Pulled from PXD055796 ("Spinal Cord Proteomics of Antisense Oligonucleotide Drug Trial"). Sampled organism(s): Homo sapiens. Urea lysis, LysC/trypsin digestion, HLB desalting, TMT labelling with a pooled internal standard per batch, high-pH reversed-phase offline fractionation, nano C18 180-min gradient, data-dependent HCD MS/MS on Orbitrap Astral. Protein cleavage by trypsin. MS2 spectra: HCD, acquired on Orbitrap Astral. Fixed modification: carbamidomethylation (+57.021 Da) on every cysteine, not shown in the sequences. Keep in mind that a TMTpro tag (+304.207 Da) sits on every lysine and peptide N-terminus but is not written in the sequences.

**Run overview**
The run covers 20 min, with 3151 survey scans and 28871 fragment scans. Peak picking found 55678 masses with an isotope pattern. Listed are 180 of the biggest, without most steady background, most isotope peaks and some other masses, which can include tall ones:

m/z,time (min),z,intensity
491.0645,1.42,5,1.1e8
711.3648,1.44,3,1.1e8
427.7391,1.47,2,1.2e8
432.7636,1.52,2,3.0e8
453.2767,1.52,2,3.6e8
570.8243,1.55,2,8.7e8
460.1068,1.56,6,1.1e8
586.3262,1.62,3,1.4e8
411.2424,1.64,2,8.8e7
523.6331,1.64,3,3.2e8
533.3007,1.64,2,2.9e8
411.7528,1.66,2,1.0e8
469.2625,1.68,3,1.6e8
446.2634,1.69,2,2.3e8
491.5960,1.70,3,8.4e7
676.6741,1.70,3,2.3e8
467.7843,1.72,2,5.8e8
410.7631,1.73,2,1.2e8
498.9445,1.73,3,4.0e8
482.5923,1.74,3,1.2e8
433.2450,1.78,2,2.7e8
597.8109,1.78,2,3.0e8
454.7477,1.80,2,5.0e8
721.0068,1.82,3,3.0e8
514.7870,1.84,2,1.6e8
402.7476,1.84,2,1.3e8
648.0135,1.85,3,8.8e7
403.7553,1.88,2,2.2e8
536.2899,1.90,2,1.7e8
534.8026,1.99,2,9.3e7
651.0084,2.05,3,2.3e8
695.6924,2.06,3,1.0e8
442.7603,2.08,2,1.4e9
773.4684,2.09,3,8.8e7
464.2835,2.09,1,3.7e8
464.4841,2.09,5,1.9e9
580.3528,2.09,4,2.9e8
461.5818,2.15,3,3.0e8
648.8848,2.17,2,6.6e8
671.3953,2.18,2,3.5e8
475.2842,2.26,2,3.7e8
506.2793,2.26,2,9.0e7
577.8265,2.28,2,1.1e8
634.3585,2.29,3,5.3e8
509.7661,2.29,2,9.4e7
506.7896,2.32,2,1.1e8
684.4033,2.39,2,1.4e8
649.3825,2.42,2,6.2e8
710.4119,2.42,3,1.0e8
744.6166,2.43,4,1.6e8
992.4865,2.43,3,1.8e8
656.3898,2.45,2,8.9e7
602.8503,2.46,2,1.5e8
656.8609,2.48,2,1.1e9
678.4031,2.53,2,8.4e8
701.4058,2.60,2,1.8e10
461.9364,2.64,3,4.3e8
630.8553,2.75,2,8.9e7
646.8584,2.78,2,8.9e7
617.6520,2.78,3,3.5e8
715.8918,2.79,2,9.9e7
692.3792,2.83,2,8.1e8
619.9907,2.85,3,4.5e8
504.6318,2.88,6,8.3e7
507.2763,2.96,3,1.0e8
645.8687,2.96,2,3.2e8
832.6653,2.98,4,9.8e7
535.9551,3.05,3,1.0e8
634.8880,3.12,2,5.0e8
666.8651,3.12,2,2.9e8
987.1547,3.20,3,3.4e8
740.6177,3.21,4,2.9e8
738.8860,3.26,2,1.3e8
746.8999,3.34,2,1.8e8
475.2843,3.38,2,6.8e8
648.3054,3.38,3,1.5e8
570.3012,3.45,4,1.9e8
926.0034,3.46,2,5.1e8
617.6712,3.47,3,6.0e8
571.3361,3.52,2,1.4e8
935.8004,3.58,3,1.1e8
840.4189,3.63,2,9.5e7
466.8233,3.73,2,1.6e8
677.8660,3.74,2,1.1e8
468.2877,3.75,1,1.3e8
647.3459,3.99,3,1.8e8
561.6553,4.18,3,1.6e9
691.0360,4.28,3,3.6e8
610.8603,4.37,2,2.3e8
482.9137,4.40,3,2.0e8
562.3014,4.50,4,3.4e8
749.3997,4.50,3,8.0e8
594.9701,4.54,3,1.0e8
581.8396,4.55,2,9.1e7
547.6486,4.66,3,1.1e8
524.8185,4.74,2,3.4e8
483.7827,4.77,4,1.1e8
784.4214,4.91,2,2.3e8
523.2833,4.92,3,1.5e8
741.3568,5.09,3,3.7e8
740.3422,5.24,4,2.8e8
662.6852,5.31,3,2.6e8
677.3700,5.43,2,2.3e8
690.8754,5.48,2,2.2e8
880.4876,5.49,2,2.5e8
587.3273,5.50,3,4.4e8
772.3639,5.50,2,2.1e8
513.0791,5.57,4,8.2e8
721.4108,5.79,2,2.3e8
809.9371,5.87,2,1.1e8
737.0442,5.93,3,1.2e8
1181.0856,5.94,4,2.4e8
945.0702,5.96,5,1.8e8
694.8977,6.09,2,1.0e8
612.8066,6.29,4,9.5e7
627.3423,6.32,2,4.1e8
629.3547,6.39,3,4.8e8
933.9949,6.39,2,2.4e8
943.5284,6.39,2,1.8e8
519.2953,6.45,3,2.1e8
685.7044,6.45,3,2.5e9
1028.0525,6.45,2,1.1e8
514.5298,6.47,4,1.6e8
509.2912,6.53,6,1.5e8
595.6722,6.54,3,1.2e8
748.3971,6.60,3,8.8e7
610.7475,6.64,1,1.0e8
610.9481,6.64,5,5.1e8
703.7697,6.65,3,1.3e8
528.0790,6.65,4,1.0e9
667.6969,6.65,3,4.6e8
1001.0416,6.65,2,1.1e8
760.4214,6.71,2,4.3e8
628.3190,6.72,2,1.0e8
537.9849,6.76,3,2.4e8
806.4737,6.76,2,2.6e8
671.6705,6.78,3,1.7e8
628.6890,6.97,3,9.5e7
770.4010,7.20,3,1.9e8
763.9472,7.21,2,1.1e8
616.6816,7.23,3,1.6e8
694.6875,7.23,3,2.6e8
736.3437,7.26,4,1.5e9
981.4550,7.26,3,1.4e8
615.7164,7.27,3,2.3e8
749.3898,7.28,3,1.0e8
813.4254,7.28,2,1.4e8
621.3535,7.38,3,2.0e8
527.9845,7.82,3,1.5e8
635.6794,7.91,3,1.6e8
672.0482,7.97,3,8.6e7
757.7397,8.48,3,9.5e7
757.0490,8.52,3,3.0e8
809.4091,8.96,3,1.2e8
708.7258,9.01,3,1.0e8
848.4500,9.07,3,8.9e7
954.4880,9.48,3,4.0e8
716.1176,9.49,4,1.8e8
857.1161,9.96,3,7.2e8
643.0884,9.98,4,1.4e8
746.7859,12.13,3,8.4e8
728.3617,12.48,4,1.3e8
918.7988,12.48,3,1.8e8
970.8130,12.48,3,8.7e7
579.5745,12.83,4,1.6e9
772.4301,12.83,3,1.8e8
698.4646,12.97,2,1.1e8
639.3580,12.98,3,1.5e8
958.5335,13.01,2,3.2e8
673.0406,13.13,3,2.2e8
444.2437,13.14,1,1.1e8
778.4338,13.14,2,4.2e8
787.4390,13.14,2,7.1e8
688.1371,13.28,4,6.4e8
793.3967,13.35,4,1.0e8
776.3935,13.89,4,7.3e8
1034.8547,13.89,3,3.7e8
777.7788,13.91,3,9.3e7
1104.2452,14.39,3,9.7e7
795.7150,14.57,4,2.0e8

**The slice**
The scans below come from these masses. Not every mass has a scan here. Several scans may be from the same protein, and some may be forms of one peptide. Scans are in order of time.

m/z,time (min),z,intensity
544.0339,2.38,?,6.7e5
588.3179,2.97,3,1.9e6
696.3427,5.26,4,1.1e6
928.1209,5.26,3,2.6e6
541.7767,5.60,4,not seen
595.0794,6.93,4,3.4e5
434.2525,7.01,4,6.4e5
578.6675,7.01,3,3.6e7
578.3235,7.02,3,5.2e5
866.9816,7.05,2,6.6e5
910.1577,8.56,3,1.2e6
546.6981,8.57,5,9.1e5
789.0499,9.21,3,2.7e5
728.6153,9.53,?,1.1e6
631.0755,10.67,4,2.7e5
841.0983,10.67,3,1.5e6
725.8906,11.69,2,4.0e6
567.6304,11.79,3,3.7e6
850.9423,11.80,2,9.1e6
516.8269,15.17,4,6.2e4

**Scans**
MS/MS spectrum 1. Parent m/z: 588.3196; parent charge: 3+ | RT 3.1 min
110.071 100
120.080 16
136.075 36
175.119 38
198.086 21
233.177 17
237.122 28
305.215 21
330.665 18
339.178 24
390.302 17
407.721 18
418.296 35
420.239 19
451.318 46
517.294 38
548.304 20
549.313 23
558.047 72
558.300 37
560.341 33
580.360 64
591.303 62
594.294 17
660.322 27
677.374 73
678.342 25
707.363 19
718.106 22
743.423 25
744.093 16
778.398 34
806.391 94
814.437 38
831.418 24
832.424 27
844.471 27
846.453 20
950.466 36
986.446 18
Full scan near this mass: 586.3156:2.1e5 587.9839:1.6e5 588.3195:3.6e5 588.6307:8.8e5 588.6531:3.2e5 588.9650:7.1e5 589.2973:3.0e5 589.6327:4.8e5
Candidate: NDGSQITYEK [98%]
Source protein: Apoptosis-inducing factor 1, mitochondrial (AIFM1, O95831)
Annotation:
mz,ion
136.075,Imm-Y
305.215,cleaved tag
451.318,y1
580.360,y2
591.303,b3
660.322,b4-H2O
678.342,b4
743.423,y3
778.398,a5
806.391,b5
844.471,y4

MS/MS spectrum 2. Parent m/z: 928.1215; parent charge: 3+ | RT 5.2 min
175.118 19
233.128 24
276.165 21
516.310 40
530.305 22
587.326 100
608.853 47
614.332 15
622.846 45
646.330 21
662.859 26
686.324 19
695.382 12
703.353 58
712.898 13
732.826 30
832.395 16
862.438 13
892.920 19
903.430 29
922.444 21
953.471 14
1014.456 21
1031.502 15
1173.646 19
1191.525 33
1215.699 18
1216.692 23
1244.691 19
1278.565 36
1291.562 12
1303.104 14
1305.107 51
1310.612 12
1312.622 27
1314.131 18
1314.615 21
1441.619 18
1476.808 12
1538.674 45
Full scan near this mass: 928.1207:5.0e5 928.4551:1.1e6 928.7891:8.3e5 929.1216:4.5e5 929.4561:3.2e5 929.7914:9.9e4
Candidate: LRDEQLNAPYSCQAEGPCLTR [99%]
Source protein: Threonine--tRNA ligase 2, cytoplasmic (TARS3, A2RTX5)
Annotation:
mz,ion
175.118,y1
276.165,y2
530.305,b6++
587.326,b7++
614.332,b8-NH3++
622.846,b8++
646.330,y5
662.859,b9-NH3++
686.324,y6-NH3
703.353,y6
832.395,y7
903.430,y8
922.444,parent-NH3+++
1014.456,y9-NH3
1031.502,y9
1173.646,b7
1191.525,y10
1216.692,a8
1244.691,b8
1278.565,y11
1441.619,y12
1538.674,y13

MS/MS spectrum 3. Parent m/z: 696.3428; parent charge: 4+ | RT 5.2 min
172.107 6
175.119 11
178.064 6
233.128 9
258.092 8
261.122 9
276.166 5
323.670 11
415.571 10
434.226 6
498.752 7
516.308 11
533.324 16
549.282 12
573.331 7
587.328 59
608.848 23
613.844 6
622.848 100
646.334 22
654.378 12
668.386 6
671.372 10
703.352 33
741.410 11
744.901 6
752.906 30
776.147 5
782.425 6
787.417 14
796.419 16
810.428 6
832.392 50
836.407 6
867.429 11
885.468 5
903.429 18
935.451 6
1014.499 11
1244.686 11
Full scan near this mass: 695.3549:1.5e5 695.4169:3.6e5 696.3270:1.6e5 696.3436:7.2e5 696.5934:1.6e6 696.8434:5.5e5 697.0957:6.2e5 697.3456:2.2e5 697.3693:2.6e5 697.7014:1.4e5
The same neutral mass as scan 2, in a different charge state and at about the same time. Recurring here: scan 2's b8, b8++, y1, y2, y5, y6, y7 and y8.
Candidate: LRDEQLNAPYSCQAEGPCLTR [98%]
Source protein: Threonine--tRNA ligase 2, cytoplasmic (TARS3, A2RTX5)
Annotation:
mz,ion
175.119,y1
233.128,PY-CO internal
261.122,PY internal
276.166,y2
323.670,y5++
549.282,y4
587.328,b7++
613.844,b8-H2O++
622.848,b8++
646.334,y5
671.372,b9++
703.352,y6
752.906,b10++
787.417,b11-H2O++
796.419,b11++
832.392,y7
867.429,b12-H2O++
903.429,y8
1244.686,b8

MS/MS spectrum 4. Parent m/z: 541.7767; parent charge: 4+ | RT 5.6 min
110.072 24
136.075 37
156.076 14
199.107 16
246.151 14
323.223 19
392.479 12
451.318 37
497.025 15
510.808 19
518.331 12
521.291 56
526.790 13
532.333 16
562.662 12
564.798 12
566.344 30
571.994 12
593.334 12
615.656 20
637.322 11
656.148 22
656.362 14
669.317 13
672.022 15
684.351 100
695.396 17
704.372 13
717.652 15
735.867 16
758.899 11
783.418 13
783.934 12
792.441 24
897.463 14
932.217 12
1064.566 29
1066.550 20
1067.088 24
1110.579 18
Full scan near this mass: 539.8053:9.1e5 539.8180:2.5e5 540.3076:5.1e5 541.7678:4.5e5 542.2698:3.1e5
Candidate: ESYVNLCSNPEDK at M+1 [99%]
Source protein: Cullin-5 (CUL5, Q93034)
Annotation:
mz,ion
136.075,Imm-Y
451.318,y1
521.291,b2
566.344,y2
656.362,a3
684.351,b3
695.396,y3
783.418,b4
792.441,y4
897.463,b5

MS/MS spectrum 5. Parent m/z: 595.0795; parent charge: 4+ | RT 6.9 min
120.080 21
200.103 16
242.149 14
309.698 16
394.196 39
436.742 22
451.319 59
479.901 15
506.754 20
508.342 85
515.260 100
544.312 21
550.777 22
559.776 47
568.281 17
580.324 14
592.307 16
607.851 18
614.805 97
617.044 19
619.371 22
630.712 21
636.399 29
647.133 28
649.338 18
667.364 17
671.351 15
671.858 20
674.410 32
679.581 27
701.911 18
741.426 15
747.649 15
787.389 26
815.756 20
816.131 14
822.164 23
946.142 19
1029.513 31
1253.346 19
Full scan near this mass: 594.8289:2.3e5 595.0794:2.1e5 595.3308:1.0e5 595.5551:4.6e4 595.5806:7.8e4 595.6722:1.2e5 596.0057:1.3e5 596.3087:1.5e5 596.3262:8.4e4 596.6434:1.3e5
Candidate: THEDIEAQ[+0.9840]IREIQGK at M+1 [50%]; THEDIEAQIREIQ[+0.9840]GK at M+1 [30%]; THEDIEAQIREIQGK at M+2 [10%]
Source protein: Splicing factor 3B subunit 1 (SF3B1, O75533)
Annotation (top candidate):
mz,ion
242.149,IQ internal
394.196,b4++
451.319,y1
508.342,y2
515.260,b6++
550.777,b7++
619.371,y3-NH3
636.399,y3
674.410,y9++
787.389,b4
1029.513,b6

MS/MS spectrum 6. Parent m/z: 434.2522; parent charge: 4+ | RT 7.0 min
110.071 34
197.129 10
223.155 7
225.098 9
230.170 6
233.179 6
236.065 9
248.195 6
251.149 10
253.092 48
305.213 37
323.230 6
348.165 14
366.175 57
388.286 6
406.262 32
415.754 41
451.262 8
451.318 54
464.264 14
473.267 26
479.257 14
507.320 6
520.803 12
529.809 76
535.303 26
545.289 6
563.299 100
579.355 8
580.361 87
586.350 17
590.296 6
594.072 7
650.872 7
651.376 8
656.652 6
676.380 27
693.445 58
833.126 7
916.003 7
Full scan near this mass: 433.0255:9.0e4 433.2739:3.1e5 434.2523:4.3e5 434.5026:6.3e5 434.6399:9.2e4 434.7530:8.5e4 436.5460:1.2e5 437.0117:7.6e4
Candidate: EELLDHLEK [99%]
Source protein: Tropomodulin-1 (TMOD1, P28289)
Annotation:
mz,ion
110.071,Imm-H
223.155,HL-CO internal
225.098,DH-CO internal
251.149,HL internal
253.092,DH internal
305.213,cleaved tag
366.175,LDH internal
406.262,a1
415.754,y4++
451.318,y1
464.264,y5-H2O++
473.267,y5++
479.257,LLDH internal
520.803,y6-H2O++
529.809,y6++
535.303,a2
545.289,b2-H2O
563.299,b2
580.361,y2
586.350,y7++
650.872,y8++
651.376,y8++ isotope
676.380,b3
693.445,y3

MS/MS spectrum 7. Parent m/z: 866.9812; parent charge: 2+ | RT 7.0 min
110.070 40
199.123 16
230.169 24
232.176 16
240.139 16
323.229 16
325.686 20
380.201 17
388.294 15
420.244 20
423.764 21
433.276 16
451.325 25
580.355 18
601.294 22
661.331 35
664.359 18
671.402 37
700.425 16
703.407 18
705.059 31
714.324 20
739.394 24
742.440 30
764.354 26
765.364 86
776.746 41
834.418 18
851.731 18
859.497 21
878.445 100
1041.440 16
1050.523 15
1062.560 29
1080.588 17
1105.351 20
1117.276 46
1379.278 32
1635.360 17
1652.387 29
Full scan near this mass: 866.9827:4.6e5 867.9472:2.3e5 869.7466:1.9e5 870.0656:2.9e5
Candidate: DSEEILAGYK [99%]
Source protein: Asparagine--tRNA ligase, cytoplasmic (NARS1, O43776)
Annotation:
mz,ion
420.244,b1
451.325,y1
671.402,y3
742.440,y4
765.364,b4
878.445,b5
1062.560,b7

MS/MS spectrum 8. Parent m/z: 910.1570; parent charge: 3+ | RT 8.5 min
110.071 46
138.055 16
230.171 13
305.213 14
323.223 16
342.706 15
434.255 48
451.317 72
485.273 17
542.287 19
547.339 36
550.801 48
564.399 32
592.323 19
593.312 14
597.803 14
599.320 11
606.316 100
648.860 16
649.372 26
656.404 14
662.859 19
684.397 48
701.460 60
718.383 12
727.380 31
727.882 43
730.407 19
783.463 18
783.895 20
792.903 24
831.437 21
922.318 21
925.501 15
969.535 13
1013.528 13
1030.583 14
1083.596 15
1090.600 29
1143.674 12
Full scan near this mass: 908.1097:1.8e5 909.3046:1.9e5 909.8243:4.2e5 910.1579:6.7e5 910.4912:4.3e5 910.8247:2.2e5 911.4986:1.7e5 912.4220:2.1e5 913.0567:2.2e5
Candidate: ELHVGENQIEMLEAEHLK at M+1 [99%]
Source protein: Leucine-rich repeat-containing protein 40 (LRRC40, Q9H9A6)
Annotation:
mz,ion
110.071,Imm-H
305.213,cleaved tag
342.706,b3++
434.255,b1
451.317,y1
485.273,b6++
542.287,b7++
547.339,b2
564.399,y2
597.803,b8-NH3++
606.316,b8++
656.404,a3
662.859,b9++
684.397,b3
701.460,y3
718.383,b10-H2O++
727.380,b10++
727.882,b10++ isotope
783.463,b4
783.895,b11-H2O++
792.903,b11++
969.535,b6
1013.528,y15-H2O++
1030.583,y6
1143.674,y7

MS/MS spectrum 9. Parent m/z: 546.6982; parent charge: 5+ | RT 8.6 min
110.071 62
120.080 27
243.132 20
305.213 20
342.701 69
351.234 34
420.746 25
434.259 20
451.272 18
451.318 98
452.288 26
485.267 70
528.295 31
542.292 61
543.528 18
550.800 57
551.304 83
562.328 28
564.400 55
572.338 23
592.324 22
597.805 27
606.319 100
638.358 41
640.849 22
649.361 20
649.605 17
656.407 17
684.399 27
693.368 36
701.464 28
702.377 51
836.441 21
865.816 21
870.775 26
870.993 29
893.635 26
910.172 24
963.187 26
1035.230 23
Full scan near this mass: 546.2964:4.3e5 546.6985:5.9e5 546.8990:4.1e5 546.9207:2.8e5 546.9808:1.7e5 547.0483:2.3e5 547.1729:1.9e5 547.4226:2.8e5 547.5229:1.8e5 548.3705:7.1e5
Candidate: ELHVGENQIEMLEAEHLK at M+2 [99%]
Source protein: Leucine-rich repeat-containing protein 40 (LRRC40, Q9H9A6)
Annotation:
mz,ion
110.071,Imm-H
243.132,IE internal
305.213,cleaved tag
342.701,b3++
351.234,y3++
420.746,b5++
434.259,b1
451.272,y5++
451.318,y1
485.267,b6++
542.292,b7++
564.400,y2
572.338,y7++
597.805,b8-NH3++
606.319,b8++
656.407,a3
684.399,b3
693.368,y9-H2O++
701.464,y3
702.377,y9++

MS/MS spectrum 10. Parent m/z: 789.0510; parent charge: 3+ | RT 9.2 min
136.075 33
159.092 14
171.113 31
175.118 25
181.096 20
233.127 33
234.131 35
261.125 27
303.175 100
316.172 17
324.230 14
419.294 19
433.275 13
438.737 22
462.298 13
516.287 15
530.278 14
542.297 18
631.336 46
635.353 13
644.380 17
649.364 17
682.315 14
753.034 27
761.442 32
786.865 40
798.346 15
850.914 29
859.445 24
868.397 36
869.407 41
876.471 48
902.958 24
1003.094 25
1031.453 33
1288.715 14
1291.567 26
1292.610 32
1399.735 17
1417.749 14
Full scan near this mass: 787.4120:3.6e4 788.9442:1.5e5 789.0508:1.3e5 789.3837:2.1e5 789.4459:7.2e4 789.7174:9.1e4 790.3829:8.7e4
Candidate: R[+0.9840]EGIDPTPYYWYTDQR [90%]
Source protein: Asparagine--tRNA ligase, cytoplasmic (NARS1, O43776)
Annotation:
mz,ion
136.075,Imm-Y
159.092,Imm-W
171.113,GI internal
175.118,y1
233.127,PY-CO internal
261.125,PY internal
303.175,y2
316.172,b3-NH3++
438.737,b5++
462.298,b1
631.336,b3-NH3
682.315,y5
761.442,b4
859.445,b5-NH3
868.397,y6
876.471,b5
1031.453,y7
1291.567,y9

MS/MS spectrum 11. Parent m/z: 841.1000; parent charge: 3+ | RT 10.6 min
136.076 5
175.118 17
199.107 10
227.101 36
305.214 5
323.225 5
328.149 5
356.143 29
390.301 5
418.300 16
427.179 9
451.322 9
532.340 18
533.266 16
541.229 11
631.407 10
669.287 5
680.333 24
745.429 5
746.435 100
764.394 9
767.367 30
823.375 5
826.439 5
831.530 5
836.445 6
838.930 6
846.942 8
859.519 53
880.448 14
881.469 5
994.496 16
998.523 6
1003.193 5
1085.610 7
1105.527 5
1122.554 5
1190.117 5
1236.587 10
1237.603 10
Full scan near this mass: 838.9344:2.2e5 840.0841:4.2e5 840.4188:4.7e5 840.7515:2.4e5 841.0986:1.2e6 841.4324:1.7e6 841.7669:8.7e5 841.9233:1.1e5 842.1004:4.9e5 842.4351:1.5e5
Candidate: INVDIPEEANQNLSFGATER [99%]
Source protein: Leucine-rich repeat-containing protein 40 (LRRC40, Q9H9A6)
Annotation:
mz,ion
175.118,y1
199.107,PE-CO internal
227.101,PE internal
305.214,cleaved tag
356.143,PEE internal
390.301,a1
418.300,b1
427.179,PEEA internal
532.340,b2
533.266,y5
631.407,b3
680.333,y6
746.435,b4
767.367,y7
823.375,y15-NH3++
859.519,b5
880.448,y8
994.496,y9
1085.610,b7
1105.527,y10-NH3
1122.554,y10
1236.587,y11

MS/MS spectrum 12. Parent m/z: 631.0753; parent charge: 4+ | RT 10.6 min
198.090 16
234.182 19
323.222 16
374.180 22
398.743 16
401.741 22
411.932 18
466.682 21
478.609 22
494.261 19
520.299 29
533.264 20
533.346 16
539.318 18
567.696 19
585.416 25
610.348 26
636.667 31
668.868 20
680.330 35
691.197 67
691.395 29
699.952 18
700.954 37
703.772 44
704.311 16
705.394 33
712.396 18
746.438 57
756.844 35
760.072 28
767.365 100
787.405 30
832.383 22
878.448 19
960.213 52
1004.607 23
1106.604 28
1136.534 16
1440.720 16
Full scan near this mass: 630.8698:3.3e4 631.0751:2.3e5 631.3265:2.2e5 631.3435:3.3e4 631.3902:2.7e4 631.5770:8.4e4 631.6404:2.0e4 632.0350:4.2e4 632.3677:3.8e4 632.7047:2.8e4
Same neutral mass as scan 11, in a different charge state and at about the same time. Recurring here: scan 11's b4, y5, y6 and y7.
Candidate: INVDIPEEANQNLSFGATER [60%]; another sequence or form [40%]
Source protein: Leucine-rich repeat-containing protein 40 (LRRC40, Q9H9A6), if the peptide is right
Annotation:
mz,ion
533.264,y5
680.330,y6
746.438,b4
767.365,y7

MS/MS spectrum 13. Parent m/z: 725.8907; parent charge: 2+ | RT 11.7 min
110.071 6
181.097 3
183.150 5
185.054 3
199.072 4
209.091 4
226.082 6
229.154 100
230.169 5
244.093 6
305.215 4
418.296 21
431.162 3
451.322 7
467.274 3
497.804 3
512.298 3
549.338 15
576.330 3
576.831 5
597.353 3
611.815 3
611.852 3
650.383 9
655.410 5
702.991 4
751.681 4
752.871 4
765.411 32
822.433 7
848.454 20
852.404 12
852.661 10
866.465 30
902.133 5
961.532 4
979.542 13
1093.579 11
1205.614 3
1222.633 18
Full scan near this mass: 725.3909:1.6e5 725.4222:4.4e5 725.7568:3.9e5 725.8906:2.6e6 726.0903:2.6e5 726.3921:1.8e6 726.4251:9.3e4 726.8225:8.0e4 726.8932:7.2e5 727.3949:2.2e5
Candidate: LMTDTINEPI [99%]
Source protein: Asparagine--tRNA ligase, cytoplasmic (NARS1, O43776)
Annotation:
mz,ion
226.082,NE-H2O internal
229.154,y2
244.093,NE internal
305.215,cleaved tag
418.296,b1
549.338,b2
650.383,b3
765.411,b4
848.454,b5-H2O
866.465,b5
961.532,b6-H2O
979.542,b6
1093.579,b7
1205.614,b8-NH3
1222.633,b8

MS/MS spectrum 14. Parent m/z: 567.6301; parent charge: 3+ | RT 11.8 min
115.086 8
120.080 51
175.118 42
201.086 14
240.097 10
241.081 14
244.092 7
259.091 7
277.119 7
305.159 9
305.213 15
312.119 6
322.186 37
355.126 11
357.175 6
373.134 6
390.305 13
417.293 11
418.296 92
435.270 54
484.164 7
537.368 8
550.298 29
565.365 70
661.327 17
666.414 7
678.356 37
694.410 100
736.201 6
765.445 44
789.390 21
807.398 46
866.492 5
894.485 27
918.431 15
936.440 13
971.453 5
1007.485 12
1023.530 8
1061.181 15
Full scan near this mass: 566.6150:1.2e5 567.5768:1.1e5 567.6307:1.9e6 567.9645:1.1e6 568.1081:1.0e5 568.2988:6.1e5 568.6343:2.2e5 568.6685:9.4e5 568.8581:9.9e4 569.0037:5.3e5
Candidate: LFEAEEQDLFR [99%]
Source protein: EH domain-containing protein 3 (EHD3, Q9NZN3)
Annotation:
mz,ion
120.080,Imm-F
175.118,y1
201.086,EA internal
241.081,EE-H2O internal
244.092,QD internal
259.091,EE internal
277.119,FE internal
305.159,y2-NH3
305.213,cleaved tag
322.186,y2
355.126,EQD-H2O internal
357.175,QDL internal
373.134,EQD internal
390.305,a1
418.296,b1
435.270,y3
537.368,a2
550.298,y4
565.365,b2
661.327,y5-NH3
666.414,a3
678.356,y5
694.410,b3
765.445,b4
789.390,y6-H2O
807.398,y6
866.492,a5
894.485,b5
918.431,y7-H2O
936.440,y7
1007.485,y8
1023.530,b6

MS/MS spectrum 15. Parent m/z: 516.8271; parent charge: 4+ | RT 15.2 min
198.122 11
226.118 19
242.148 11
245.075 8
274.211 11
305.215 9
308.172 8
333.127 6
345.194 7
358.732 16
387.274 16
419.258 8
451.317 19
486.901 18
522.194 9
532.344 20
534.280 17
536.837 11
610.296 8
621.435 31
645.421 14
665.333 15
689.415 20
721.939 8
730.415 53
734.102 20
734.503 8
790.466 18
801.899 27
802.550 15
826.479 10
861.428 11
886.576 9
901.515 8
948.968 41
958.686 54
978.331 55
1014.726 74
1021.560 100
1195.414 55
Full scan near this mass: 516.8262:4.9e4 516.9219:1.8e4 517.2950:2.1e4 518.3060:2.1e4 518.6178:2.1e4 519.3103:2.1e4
Candidate: NLIAAVAPGAFLGLK at M+1 [80%]; another sequence or form [20%]
Source protein: Insulin-like growth factor-binding protein complex acid labile subunit (IGFALS, P35858), if the peptide is right
Annotation:
mz,ion
305.215,cleaved tag
419.258,b1
451.317,y1
532.344,b2
621.435,y3
645.421,b3
734.503,y4
886.576,b6

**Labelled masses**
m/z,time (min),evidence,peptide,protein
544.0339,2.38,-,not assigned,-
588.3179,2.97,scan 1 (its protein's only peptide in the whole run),NDGSQITYEK,AIFM1 (rests on one peptide)
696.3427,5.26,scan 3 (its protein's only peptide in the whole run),LRDEQLNAPYSCQAEGPCLTR,TARS3 (rests on one peptide)
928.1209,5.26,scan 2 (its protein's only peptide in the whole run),LRDEQLNAPYSCQAEGPCLTR,TARS3 (rests on one peptide)
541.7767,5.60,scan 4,ESYVNLCSNPEDK at M+1,CUL5
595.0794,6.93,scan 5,THEDIEAQ[+0.9840]IREIQGK at M+1 (uncertain),SF3B1
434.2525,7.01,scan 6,EELLDHLEK,TMOD1
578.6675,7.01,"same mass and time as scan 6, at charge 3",EELLDHLEK,TMOD1
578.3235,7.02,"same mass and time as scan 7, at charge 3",DSEEILAGYK,NARS1
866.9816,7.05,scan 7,DSEEILAGYK,NARS1
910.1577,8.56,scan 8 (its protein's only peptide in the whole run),ELHVGENQIEMLEAEHLK at M+1,LRRC40 (rests on one peptide)
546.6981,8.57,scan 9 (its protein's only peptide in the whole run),ELHVGENQIEMLEAEHLK at M+2,LRRC40 (rests on one peptide)
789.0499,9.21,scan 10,R[+0.9840]EGIDPTPYYWYTDQR,NARS1
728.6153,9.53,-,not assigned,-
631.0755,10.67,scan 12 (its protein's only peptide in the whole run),INVDIPEEANQNLSFGATER (uncertain),"LRRC40, if the peptide is right (rests on one peptide)"
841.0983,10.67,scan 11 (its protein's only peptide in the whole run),INVDIPEEANQNLSFGATER,LRRC40 (rests on one peptide)
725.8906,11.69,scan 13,LMTDTINEPI,NARS1
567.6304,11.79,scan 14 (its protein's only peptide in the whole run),LFEAEEQDLFR,EHD3 (rests on one peptide)
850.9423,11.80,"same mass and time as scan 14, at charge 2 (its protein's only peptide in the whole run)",LFEAEEQDLFR,EHD3 (rests on one peptide)
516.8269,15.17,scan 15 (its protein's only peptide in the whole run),NLIAAVAPGAFLGLK at M+1 (uncertain),"IGFALS, if the peptide is right (rests on one peptide)"

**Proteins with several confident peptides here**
- Scans 7, 10 and 13: 3 peptides of Asparagine--tRNA ligase, cytoplasmic (NARS1, O43776). These scans cover residues 426-435 and 481-506 of its 548 residues.
- Scans 8, 9 and 11: 2 peptides of Leucine-rich repeat-containing protein 40 (LRRC40, Q9H9A6). These scans cover residues 58-77 and 269-286 of its 602 residues. Scan 12 may belong here too.